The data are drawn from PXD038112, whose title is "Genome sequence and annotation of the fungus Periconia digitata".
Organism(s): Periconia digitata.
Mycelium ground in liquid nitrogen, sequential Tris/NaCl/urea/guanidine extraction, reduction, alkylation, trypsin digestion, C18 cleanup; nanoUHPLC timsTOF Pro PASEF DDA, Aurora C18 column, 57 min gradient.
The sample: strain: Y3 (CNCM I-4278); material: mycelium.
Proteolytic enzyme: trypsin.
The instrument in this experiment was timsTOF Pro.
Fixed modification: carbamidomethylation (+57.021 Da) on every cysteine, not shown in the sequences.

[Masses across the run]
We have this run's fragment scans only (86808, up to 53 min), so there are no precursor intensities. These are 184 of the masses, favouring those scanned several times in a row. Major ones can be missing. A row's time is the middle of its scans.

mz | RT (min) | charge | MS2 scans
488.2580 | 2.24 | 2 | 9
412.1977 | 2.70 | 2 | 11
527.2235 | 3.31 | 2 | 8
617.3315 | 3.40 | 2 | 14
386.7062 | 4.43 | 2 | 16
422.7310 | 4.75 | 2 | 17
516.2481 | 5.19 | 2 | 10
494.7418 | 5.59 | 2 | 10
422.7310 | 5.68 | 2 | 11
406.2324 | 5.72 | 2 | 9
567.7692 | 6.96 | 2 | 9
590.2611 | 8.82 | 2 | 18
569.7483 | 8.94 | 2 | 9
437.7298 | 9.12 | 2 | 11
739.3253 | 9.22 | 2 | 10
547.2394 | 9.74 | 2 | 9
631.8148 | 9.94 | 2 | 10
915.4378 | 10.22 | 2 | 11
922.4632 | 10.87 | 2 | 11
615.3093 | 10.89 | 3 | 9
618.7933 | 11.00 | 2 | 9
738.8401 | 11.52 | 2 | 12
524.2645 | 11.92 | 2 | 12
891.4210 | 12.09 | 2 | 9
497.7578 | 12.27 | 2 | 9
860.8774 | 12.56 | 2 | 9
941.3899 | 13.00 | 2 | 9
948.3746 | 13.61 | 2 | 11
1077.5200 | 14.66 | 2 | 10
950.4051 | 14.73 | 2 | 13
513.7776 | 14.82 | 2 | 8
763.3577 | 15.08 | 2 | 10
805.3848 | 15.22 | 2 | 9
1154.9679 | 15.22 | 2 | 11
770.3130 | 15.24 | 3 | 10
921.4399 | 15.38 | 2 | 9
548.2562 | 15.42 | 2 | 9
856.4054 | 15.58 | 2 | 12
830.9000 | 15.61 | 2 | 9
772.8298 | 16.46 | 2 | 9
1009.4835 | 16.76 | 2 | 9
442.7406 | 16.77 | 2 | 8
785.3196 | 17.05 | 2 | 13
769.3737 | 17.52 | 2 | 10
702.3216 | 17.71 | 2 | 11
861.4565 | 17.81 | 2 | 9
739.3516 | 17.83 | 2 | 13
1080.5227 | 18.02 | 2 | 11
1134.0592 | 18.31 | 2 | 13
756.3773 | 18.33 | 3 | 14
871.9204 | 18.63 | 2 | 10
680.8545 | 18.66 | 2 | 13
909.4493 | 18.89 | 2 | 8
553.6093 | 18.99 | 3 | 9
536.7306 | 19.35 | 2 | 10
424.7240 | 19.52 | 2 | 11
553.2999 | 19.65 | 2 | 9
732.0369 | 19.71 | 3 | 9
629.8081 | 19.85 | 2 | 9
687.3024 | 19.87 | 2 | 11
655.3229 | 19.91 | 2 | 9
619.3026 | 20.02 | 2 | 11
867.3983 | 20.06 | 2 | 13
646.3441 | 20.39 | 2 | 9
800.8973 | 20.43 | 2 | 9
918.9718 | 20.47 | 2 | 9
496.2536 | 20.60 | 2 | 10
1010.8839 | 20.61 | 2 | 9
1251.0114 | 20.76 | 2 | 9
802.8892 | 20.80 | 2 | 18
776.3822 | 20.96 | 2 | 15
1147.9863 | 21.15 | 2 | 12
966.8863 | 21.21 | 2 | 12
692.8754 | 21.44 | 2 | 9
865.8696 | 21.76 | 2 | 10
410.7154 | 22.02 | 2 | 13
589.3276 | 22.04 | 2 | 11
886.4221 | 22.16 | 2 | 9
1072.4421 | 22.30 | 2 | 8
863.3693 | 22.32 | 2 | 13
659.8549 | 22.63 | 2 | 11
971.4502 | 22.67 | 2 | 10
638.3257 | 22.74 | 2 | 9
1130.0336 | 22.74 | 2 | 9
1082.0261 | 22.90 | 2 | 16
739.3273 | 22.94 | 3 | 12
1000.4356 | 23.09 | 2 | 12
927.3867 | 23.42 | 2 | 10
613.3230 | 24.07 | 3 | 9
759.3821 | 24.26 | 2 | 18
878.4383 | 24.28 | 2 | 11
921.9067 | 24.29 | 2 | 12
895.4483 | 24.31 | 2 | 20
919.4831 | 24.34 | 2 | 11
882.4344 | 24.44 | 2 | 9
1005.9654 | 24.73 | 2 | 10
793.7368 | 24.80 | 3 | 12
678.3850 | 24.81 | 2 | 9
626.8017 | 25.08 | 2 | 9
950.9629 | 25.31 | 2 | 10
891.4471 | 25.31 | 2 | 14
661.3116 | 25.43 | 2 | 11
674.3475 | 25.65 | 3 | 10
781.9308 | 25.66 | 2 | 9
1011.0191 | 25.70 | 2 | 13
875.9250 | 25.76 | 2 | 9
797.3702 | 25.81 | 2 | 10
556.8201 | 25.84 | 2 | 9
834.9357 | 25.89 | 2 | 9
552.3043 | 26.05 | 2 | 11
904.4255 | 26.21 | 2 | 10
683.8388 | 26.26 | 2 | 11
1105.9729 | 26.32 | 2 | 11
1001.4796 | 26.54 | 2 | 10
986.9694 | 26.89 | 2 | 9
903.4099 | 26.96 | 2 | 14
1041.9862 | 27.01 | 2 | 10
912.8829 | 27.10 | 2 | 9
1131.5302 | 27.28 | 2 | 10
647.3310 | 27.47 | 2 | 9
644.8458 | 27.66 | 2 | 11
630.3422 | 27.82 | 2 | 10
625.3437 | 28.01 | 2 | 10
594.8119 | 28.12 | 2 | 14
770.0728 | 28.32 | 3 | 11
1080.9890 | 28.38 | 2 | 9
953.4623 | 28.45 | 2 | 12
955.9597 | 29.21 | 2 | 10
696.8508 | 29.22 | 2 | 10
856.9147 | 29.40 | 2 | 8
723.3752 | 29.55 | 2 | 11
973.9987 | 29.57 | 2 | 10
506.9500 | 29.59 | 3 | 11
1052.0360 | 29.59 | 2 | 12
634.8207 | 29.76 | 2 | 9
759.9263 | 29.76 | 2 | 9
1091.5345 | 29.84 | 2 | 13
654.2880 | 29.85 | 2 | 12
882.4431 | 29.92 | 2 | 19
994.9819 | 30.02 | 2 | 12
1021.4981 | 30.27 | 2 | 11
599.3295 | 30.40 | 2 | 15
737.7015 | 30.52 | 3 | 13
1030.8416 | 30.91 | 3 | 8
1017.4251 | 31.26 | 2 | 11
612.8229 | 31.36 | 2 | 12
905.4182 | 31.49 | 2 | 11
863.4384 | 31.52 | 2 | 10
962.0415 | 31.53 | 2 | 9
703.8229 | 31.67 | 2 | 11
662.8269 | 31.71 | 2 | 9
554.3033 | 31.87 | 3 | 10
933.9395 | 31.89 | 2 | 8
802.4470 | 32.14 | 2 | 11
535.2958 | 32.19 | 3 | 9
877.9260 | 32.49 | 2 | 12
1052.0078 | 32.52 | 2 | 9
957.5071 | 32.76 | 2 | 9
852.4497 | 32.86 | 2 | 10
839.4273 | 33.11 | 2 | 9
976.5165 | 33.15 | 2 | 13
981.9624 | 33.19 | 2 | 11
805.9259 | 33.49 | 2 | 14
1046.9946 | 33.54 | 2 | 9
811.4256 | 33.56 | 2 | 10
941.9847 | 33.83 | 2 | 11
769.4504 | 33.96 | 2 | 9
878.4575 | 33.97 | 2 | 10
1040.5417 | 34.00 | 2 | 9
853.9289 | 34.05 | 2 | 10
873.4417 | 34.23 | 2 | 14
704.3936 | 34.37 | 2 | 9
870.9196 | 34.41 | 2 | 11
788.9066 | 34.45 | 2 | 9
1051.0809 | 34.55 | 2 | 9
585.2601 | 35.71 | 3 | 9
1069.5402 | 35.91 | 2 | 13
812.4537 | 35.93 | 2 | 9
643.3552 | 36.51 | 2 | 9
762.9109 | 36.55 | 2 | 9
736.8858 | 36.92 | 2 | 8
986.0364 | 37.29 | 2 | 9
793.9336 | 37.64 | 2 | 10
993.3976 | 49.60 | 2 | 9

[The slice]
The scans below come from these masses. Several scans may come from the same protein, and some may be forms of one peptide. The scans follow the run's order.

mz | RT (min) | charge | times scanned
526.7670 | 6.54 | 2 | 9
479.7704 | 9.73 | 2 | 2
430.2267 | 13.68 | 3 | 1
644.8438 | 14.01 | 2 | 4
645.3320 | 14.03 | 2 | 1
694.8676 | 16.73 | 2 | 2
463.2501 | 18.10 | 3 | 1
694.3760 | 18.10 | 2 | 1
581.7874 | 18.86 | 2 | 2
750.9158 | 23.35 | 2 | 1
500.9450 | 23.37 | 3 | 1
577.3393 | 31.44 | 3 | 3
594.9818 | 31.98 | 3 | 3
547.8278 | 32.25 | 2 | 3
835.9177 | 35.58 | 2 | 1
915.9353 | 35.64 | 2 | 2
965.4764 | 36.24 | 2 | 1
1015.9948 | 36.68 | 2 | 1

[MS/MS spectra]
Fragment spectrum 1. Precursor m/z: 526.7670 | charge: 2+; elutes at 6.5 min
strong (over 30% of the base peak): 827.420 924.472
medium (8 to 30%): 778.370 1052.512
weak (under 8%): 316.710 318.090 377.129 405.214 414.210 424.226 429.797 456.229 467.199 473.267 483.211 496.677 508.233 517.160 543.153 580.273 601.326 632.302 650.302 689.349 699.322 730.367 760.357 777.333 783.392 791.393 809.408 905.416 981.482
Proposed peptide: AGPPEGAPTQK - 99%
Fragment ions:
* 405.21 = y8-18^2
* 414.21 = y8^2
* 473.27 = y4
* 580.27 = b7
* 601.33 = y6
* 730.37 = y7
* 760.36 = b9-18
* 778.37 = b9
* 809.41 = y8-18
* 827.42 = y8
* 924.47 = y9
* 981.48 = y10

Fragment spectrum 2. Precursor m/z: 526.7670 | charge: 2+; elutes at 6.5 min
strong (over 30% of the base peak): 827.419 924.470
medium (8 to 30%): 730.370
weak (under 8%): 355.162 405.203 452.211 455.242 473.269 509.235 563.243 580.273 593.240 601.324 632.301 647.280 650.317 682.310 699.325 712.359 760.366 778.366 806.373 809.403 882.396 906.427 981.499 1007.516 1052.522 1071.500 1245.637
Same precursor as scan 1 and at about the same time. Recurring here: that scan's b7, b9, y4, y6, y7, y8, y9 and y10.
Proposed peptide: AGPPEGAPTQK - 99%
Fragment ions:
* 355.16 = internal PEGA
* 405.20 = y8-18^2
* 452.21 = b5
* 473.27 = y4
* 509.24 = b6
* 580.27 = b7
* 601.32 = y6
* 712.36 = y7-18
* 730.37 = y7
* 760.37 = b9-18
* 778.37 = b9
* 809.40 = y8-18
* 827.42 = y8
* 906.43 = b10
* 924.47 = y9
* 981.50 = y10

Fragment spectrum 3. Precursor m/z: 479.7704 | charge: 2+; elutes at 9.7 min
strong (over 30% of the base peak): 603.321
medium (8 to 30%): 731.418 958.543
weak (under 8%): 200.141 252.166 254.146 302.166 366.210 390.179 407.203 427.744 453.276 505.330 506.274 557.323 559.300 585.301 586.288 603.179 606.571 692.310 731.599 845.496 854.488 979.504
Proposed peptide: NLKPVTMR - 98%
Fragment ions:
* 200.14 = a2
* 302.17 = y5^2
* 366.21 = y6^2
* 390.18 = y3-17
* 407.20 = y3
* 453.28 = b4
* 506.27 = y4
* 585.30 = y5-18
* 586.29 = y5-17
* 603.32 = y5
* 731.42 = y6
* 958.54 = prec

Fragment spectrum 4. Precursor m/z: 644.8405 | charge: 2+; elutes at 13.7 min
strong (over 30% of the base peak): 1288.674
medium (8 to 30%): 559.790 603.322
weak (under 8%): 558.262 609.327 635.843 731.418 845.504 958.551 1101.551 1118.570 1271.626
Proposed peptide: AVCNLKPVTMR - 99%
Fragment ions:
* 558.26 = b5
* 559.79 = y9^2
* 603.32 = y5
* 609.33 = y10^2
* 635.84 = prec-18^2
* 731.42 = y6
* 958.55 = y8
* 1101.55 = y9-17
* 1118.57 = y9
* 1288.67 = prec

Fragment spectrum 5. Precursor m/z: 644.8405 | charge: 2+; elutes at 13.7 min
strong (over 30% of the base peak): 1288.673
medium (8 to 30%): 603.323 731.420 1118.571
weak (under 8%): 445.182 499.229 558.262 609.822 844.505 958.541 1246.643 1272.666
Same precursor as scan 4 and at about the same time. The peaks in common include scan 4's b5, y5, y6, y8 and y9.
Proposed peptide: AVCNLKPVTMR - 99%
Fragment ions:
* 445.18 = b4
* 558.26 = b5
* 603.32 = y5
* 731.42 = y6
* 844.51 = y7
* 958.54 = y8
* 1118.57 = y9
* 1288.67 = prec

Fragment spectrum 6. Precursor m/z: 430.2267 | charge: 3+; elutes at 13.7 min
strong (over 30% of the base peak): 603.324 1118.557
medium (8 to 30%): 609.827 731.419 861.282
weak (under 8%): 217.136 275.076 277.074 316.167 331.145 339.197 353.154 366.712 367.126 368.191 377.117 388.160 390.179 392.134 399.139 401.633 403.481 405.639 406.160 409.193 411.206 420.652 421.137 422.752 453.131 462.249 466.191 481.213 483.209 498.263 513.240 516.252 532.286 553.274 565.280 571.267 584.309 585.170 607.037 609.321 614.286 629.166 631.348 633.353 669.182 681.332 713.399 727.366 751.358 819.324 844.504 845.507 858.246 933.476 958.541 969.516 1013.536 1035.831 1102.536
Same neutral mass as scan 4, at another charge and at about the same time. Shared peaks include scan 4's y5, y6, y8, y9 and y10^2.
Proposed peptide: AVCNLKPVTMR - 98%
Fragment ions:
* 331.15 = b3
* 388.16 = internal CNL
* 390.18 = y3-17
* 422.75 = y7^2
* 603.32 = y5
* 609.32 = y10^2
* 713.40 = y6-18
* 731.42 = y6
* 844.50 = y7
* 958.54 = y8
* 1118.56 = y9

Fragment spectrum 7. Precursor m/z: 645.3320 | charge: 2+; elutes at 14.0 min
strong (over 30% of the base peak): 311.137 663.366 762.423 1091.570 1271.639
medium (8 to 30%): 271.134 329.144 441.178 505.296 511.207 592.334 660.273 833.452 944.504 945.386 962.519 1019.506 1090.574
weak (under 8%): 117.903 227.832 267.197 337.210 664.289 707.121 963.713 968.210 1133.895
Proposed peptide: QAAGEAVASTVTGK - 90%
Fragment ions:
* 311.14 = b4-17
* 329.14 = internal AAGE
* 505.30 = y5
* 511.21 = b6-17
* 592.33 = y6
* 663.37 = y7
* 762.42 = y8
* 944.50 = y10-18
* 962.52 = y10
* 1090.57 = y12

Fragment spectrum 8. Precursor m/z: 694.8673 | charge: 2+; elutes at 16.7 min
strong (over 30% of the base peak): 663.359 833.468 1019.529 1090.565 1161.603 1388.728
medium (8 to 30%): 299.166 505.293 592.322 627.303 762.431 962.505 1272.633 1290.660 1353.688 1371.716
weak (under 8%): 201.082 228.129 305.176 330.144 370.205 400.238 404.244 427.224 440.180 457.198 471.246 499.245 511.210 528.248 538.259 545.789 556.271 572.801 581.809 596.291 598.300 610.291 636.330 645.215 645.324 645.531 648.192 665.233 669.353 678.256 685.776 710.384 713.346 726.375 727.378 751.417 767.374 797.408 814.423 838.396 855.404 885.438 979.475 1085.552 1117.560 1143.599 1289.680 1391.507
Relative to scan 7, this peptide measures about 99.07 Da heavier. The peaks in common include that scan's y5, y6, y7, y8, y10 and y12.
Proposed peptide: VQAAGEAVASTVTGK - 99%
Fragment ions:
* 228.13 = b2
* 299.17 = b3
* 305.18 = y3
* 370.21 = b4
* 404.24 = y4
* 427.22 = b5
* 505.29 = y5
* 538.26 = b6-18
* 545.79 = y12^2
* 556.27 = b6
* 572.80 = y13-17^2
* 592.32 = y6
* 610.29 = b7-17
* 627.30 = b7
* 636.33 = y14-18^2
* 645.32 = y14^2
* 663.36 = y7
* 726.38 = b8
* 762.43 = y8
* 797.41 = b9
* 833.47 = y9
* 962.51 = y10
* 1019.53 = y11
* 1090.57 = y12
* 1143.60 = y13-18
* 1161.60 = y13
* 1272.63 = y14-17
* 1289.68 = y14
* 1388.73 = prec

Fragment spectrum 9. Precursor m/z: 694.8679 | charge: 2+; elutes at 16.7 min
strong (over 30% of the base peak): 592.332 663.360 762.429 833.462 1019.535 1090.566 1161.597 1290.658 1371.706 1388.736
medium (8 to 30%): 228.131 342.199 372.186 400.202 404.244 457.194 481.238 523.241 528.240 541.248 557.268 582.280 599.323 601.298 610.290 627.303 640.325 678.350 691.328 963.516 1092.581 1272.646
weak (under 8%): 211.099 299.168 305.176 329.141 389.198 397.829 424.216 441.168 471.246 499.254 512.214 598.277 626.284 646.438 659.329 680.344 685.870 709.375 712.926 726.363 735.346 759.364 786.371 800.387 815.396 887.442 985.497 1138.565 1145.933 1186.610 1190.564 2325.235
Same precursor as scan 8 and at about the same time. The peaks in common include scan 8's y4, y6, y7, y8, y9, y11, y12 and y13.
Proposed peptide: VQAAGEAVASTVTGK - 99%
Fragment ions:
* 228.13 = b2
* 299.17 = b3
* 305.18 = y3
* 329.14 = internal AAGE
* 389.20 = internal STVT
* 404.24 = y4
* 592.33 = y6
* 610.29 = b7-17
* 627.30 = b7
* 663.36 = y7
* 685.87 = prec-18^2
* 726.36 = b8
* 762.43 = y8
* 833.46 = y9
* 985.50 = b11
* 1019.54 = y11
* 1090.57 = y12
* 1161.60 = y13
* 1272.65 = y14-17

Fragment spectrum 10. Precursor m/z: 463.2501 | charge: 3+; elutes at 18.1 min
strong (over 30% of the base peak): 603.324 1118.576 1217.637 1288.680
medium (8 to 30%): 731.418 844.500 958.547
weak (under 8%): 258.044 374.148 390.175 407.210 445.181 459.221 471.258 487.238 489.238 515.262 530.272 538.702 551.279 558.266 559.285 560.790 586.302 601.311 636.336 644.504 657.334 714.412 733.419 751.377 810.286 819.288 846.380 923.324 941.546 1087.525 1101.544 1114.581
Compared with scan 4, the neutral mass is about 99.06 Da heavier. The peaks in common include scan 4's y5, y6, y8 and y9. Moved by the same mass: scan 4's b5 to 657.33 (b6 here).
Proposed peptide: VAVCNLKPVTMR - 99%
Fragment ions:
* 374.15 = internal VCN
* 390.18 = y3-17
* 407.21 = y3
* 445.18 = internal AVCN
* 471.26 = y8-17^2
* 489.24 = y4-17
* 551.28 = y9-17^2
* 586.30 = y5-17
* 603.32 = y5
* 636.34 = y11-17^2
* 657.33 = b6
* 731.42 = y6
* 844.50 = y7
* 958.55 = y8
* 1101.54 = y9-17
* 1118.58 = y9
* 1217.64 = y10
* 1288.68 = y11

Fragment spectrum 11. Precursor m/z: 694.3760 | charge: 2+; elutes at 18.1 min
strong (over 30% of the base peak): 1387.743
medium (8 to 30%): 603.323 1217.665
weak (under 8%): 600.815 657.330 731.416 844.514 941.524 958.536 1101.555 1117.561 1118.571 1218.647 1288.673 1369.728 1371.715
The same neutral mass as scan 10, at another charge and at about the same time. Shared peaks include scan 10's b6, y5, y6, y7, y8, y9 and y11.
Proposed peptide: VAVCNLKPVTMR - 99%
Fragment ions:
* 600.82 = y10-17^2
* 603.32 = y5
* 657.33 = b6
* 731.42 = y6
* 844.51 = y7
* 941.52 = y8-17
* 958.54 = y8
* 1101.56 = y9-17
* 1118.57 = y9
* 1288.67 = y11
* 1387.74 = prec

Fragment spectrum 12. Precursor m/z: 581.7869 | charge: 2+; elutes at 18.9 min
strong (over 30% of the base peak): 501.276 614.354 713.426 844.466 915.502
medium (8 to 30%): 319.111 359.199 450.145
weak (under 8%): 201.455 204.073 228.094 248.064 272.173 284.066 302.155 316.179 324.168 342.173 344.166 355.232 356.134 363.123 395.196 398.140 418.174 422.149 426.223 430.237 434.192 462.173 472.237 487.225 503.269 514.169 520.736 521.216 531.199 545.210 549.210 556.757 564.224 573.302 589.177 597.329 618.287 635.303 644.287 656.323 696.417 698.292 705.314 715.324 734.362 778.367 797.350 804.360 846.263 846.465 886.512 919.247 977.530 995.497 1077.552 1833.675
Proposed peptide: SCAMVLAASPR - 99%
Fragment ions:
* 248.06 = b2
* 272.17 = y2
* 319.11 = b3
* 342.17 = y3-17
* 355.23 = internal VLAA
* 359.20 = y3
* 422.15 = a4
* 430.24 = y4
* 450.15 = b4
* 501.28 = y5
* 521.22 = a5
* 531.20 = b5-18
* 549.21 = b5
* 597.33 = y6-17
* 614.35 = y6
* 644.29 = b6-18
* 713.43 = y7
* 715.32 = b7-18
* 804.36 = b8
* 844.47 = y8
* 915.50 = y9

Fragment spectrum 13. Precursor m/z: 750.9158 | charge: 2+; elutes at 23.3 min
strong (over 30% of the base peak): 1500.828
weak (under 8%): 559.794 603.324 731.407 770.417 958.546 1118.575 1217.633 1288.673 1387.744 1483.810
Against scan 11, the neutral mass is about 113.08 Da heavier. Shared peaks include that scan's y5, y6, y8, y9 and y11. Shifted by that mass: scan 11's b6 to 770.42 (b7 here).
Proposed peptide: IVAVCNLKPVTMR - 99%
Fragment ions:
* 559.79 = y9^2
* 603.32 = y5
* 731.41 = y6
* 770.42 = b7
* 958.55 = y8
* 1118.58 = y9
* 1217.63 = y10
* 1288.67 = y11
* 1387.74 = y12
* 1500.83 = prec

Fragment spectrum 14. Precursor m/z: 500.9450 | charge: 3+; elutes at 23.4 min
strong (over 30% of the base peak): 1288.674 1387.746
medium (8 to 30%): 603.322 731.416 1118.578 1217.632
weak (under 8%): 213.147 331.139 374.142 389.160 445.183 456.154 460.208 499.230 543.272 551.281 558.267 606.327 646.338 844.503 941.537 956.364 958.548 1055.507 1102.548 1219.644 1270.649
Same neutral mass as scan 13, at another charge and at about the same time. The peaks in common include scan 13's y5, y6, y8, y9, y10, y11 and y12.
Proposed peptide: IVAVCNLKPVTMR - 99%
Fragment ions:
* 331.14 = internal AVC
* 445.18 = internal AVCN
* 551.28 = y9-17^2
* 603.32 = y5
* 731.42 = y6
* 844.50 = y7
* 958.55 = y8
* 1118.58 = y9
* 1217.63 = y10
* 1270.65 = y11-18
* 1288.67 = y11
* 1387.75 = y12

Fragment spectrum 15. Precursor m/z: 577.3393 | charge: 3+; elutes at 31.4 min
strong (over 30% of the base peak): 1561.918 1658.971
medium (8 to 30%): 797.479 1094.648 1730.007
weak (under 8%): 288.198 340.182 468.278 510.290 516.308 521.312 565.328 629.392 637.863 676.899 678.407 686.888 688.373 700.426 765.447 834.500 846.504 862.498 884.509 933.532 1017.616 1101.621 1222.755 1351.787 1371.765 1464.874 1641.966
Proposed peptide: APPIEKPLSPALIDLR - 99%
Fragment ions:
* 288.20 = y2
* 340.18 = internal PIE
* 468.28 = internal PIEK
* 510.29 = internal PALID
* 516.31 = y4
* 521.31 = y14^3
* 565.33 = internal PPIEK
* 629.39 = y5
* 700.43 = y6
* 797.48 = y7
* 846.50 = b8
* 884.51 = y8
* 933.53 = b9
* 1094.65 = y10
* 1101.62 = b11
* 1222.76 = y11
* 1351.79 = y12
* 1464.87 = y13
* 1561.92 = y14
* 1641.97 = y15-17
* 1658.97 = y15
* 1730.01 = prec

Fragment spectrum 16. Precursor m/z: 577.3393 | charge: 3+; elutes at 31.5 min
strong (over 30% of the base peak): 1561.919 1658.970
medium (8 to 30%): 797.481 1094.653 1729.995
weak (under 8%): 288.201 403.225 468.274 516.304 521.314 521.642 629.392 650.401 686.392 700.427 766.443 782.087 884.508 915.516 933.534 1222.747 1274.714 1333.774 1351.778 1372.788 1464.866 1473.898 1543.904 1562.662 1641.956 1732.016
Same precursor as scan 15 and at about the same time. Shared peaks include scan 15's y8, y10, y11, y12, y13, y14, y14^3 and y15.
Proposed peptide: APPIEKPLSPALIDLR - 99%
Fragment ions:
* 288.20 = y2
* 403.23 = y3
* 468.27 = internal PIEK
* 516.30 = y4
* 521.31 = y14^3
* 629.39 = y5
* 700.43 = y6
* 797.48 = y7
* 884.51 = y8
* 915.52 = b9-18
* 933.53 = b9
* 1094.65 = y10
* 1222.75 = y11
* 1333.77 = y12-18
* 1351.78 = y12
* 1464.87 = y13
* 1543.90 = y14-18
* 1561.92 = y14
* 1641.96 = y15-17
* 1658.97 = y15
* 1730.00 = prec

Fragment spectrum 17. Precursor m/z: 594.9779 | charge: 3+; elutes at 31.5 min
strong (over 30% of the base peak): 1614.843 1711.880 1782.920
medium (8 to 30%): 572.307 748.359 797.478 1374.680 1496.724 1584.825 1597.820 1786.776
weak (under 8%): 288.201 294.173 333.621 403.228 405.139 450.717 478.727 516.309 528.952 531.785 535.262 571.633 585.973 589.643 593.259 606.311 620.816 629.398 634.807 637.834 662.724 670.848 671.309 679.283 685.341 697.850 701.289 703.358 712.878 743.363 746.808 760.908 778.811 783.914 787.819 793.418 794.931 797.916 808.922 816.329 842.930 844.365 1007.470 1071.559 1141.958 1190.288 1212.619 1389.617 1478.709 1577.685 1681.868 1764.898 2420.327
Proposed peptide: APPIEKPLSPALIDLR with an iron(III) ion in place of three protons (+52.911 Da); the site is not settled - 35%
Fragment ions:
* 288.20 = y2
* 403.23 = y3
* 516.31 = y4
* 629.40 = y5
* 748.36 = b14^2
* 797.48 = y7
* 1478.71 = b14-17
* 1597.82 = y14-17
* 1614.84 = y14
* 1711.88 = y15
* 1782.92 = prec

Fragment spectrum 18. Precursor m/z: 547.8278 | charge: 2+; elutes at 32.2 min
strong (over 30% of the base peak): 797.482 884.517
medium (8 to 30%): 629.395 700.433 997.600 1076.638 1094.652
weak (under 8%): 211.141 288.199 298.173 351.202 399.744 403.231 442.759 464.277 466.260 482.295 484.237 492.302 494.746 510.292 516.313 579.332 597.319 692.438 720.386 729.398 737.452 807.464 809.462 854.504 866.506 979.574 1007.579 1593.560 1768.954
Against scan 15, the neutral mass is about 635.36 Da lighter. Recurring here: that scan's y2, y4, y5, y6, y7 and y8. Shifted by that mass: that scan's b9 to 298.17 (b3 here), b11 to 466.26 (b5 here).
Proposed peptide: PLSPALIDLR - 99%
Fragment ions:
* 211.14 = b2
* 288.20 = y2
* 298.17 = b3
* 403.23 = y3
* 442.76 = y8^2
* 466.26 = b5
* 510.29 = internal PALID
* 516.31 = y4
* 629.40 = y5
* 692.44 = b7
* 700.43 = y6
* 797.48 = y7
* 807.46 = b8
* 866.51 = y8-18
* 884.52 = y8
* 979.57 = y9-18
* 997.60 = y9
* 1094.65 = prec

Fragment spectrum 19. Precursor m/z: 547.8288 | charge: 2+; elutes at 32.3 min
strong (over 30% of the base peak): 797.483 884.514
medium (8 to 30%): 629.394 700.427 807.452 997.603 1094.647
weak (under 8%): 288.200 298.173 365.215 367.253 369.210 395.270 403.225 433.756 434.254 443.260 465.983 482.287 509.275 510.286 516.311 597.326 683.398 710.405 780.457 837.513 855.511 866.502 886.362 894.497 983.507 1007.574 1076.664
Same precursor as scan 18 and at about the same time. Recurring here: scan 18's y2, y3, y4, y5, y6, y7, y8 and y9.
Proposed peptide: PLSPALIDLR - 99%
Fragment ions:
* 288.20 = y2
* 298.17 = b3
* 369.21 = internal LSPA
* 403.23 = y3
* 433.76 = y8-18^2
* 434.25 = y8-17^2
* 510.29 = internal PALID
* 516.31 = y4
* 629.39 = y5
* 683.40 = y6-17
* 700.43 = y6
* 780.46 = y7-17
* 797.48 = y7
* 807.45 = b8
* 866.50 = y8-18
* 884.51 = y8
* 997.60 = y9
* 1094.65 = prec

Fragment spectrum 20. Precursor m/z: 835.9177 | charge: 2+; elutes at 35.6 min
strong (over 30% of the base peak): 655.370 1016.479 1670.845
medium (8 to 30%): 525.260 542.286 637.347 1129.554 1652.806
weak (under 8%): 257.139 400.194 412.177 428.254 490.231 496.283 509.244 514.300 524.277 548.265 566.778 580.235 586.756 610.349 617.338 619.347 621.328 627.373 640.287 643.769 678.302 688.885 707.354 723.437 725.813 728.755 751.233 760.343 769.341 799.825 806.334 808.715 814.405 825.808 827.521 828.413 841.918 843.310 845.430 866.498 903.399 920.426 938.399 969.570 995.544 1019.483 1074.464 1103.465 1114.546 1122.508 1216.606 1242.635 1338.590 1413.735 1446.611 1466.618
Proposed peptide: SGLNGLIPLEEMQNR - 90%
Fragment ions:
* 400.19 = y3-17
* 412.18 = b5-17
* 524.28 = b6-18
* 525.26 = b6-17
* 542.29 = b6
* 627.37 = a7
* 655.37 = b7
* 707.35 = y12^2
* 806.33 = y6
* 1016.48 = y8
* 1129.55 = y9
* 1242.64 = y10
* 1670.85 = prec

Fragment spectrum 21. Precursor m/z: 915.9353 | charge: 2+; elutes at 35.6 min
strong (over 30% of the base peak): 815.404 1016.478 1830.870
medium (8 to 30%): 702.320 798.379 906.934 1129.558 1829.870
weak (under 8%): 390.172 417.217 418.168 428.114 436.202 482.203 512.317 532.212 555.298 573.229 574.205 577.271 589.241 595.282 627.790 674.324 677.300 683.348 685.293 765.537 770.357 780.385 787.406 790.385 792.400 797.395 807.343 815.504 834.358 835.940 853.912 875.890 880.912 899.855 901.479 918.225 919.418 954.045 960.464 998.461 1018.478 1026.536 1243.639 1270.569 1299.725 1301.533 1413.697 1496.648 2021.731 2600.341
Relative to scan 20, this peptide measures about 160.04 Da heavier. Recurring here: scan 20's y8 and y9. Moved by the same mass: that scan's b6 to 702.32 (b7 here), b7 to 815.40 (b8 here).
Proposed peptide: CSGLNGLIPLEEMQNR - 99%
Fragment ions:
* 417.22 = y3
* 418.17 = b4
* 532.21 = b5
* 589.24 = b6
* 674.32 = a7
* 677.30 = y5
* 685.29 = b7-17
* 702.32 = b7
* 787.41 = a8
* 792.40 = y14^2
* 797.40 = b8-18
* 798.38 = b8-17
* 815.40 = b8
* 835.94 = y15^2
* 906.93 = prec-18^2
* 919.42 = y7
* 998.46 = y8-18
* 1016.48 = y8
* 1129.56 = y9
* 1413.70 = y12
* 1830.87 = prec

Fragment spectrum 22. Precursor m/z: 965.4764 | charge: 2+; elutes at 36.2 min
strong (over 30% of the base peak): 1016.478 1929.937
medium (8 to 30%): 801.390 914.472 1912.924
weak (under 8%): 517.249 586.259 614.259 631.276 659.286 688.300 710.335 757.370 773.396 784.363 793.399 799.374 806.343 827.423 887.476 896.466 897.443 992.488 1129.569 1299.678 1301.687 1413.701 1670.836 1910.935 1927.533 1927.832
Against scan 21, this peptide measures about 99.08 Da heavier. The peaks in common include scan 21's y8, y9 and y12. Moved by the same mass: that scan's b4 to 517.25 (b5 here), b7 to 801.39 (b8 here), b8 to 914.47 (b9 here).
Proposed peptide: VCSGLNGLIPLEEMQNR - 90%
Fragment ions:
* 517.25 = b5
* 614.26 = b6-17
* 631.28 = b6
* 659.29 = y5-18
* 688.30 = b7
* 773.40 = a8
* 784.36 = b8-17
* 801.39 = b8
* 806.34 = y6
* 827.42 = y15-17^2
* 896.47 = b9-18
* 897.44 = b9-17
* 914.47 = b9
* 1016.48 = y8
* 1129.57 = y9
* 1299.68 = y11
* 1413.70 = y12
* 1670.84 = y15
* 1929.94 = prec

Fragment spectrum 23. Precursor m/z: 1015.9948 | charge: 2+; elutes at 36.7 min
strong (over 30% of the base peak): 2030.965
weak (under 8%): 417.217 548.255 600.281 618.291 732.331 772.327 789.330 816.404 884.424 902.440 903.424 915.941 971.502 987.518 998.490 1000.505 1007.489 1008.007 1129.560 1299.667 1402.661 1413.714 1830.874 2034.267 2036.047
Against scan 22, the neutral mass is about 101.04 Da heavier. Recurring here: scan 22's y9, y11 and y12. Shifted by that mass: scan 22's b5 to 618.29 (b6 here), b8 to 902.44 (b9 here).
Proposed peptide: TVCSGLNGLIPLEEMQNR - 90%
Fragment ions:
* 417.22 = y3
* 548.26 = y4
* 600.28 = b6-18
* 618.29 = b6
* 732.33 = b7
* 772.33 = b8-17
* 884.42 = b9-18
* 902.44 = b9
* 915.94 = y16^2
* 998.49 = b10-17
* 1007.49 = prec-17^2
* 1129.56 = y9
* 1299.67 = y11
* 1413.71 = y12
* 1830.87 = y16

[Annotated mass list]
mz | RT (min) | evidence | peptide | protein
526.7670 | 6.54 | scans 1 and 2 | AGPPEGAPTQK | tRNA-binding domain-containing protein (A0A9W4XHN4)
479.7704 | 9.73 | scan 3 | NLKPVTMR | tRNA-binding domain-containing protein (A0A9W4XHN4)
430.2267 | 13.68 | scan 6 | AVCNLKPVTMR | tRNA-binding domain-containing protein (A0A9W4XHN4)
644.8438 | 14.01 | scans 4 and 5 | AVCNLKPVTMR | tRNA-binding domain-containing protein (A0A9W4XHN4)
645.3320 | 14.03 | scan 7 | QAAGEAVASTVTGK | tRNA-binding domain-containing protein (A0A9W4XHN4)
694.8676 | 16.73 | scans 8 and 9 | VQAAGEAVASTVTGK | tRNA-binding domain-containing protein (A0A9W4XHN4)
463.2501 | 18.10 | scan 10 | VAVCNLKPVTMR | tRNA-binding domain-containing protein (A0A9W4XHN4)
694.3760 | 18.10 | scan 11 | VAVCNLKPVTMR | tRNA-binding domain-containing protein (A0A9W4XHN4)
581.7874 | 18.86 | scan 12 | SCAMVLAASPR | tRNA-binding domain-containing protein (A0A9W4XHN4)
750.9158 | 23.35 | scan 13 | IVAVCNLKPVTMR | tRNA-binding domain-containing protein (A0A9W4XHN4)
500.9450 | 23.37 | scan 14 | IVAVCNLKPVTMR | tRNA-binding domain-containing protein (A0A9W4XHN4)
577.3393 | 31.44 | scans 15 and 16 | APPIEKPLSPALIDLR | tRNA-binding domain-containing protein (A0A9W4XHN4)
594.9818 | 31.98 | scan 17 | APPIEKPLSPALIDLR and an iron(III) ion in place of three protons (+52.911 Da), position not fixed by the fragments (only a guess) | tRNA-binding domain-containing protein (A0A9W4XHN4), if the peptide is right
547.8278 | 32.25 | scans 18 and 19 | PLSPALIDLR | tRNA-binding domain-containing protein (A0A9W4XHN4)
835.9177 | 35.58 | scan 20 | SGLNGLIPLEEMQNR | tRNA-binding domain-containing protein (A0A9W4XHN4)
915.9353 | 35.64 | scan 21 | CSGLNGLIPLEEMQNR | tRNA-binding domain-containing protein (A0A9W4XHN4)
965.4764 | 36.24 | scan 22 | VCSGLNGLIPLEEMQNR | tRNA-binding domain-containing protein (A0A9W4XHN4)
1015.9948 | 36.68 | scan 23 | TVCSGLNGLIPLEEMQNR | tRNA-binding domain-containing protein (A0A9W4XHN4)

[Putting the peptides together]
- Scans 1, 2, 3, 4, 5, 6, 7, 8, 9, 10, 11, 12, 13, 14, 15, 16, 18, 19, 20, 21, 22 and 23: 14 peptides of tRNA-binding domain-containing protein (PDIGIT_LOCUS1919, A0A9W4XHN4). These scans cover residues 279-304, 317-332, 374-391, 393-405 and 409-419 of its 523 residues. Scan 17 may belong here too.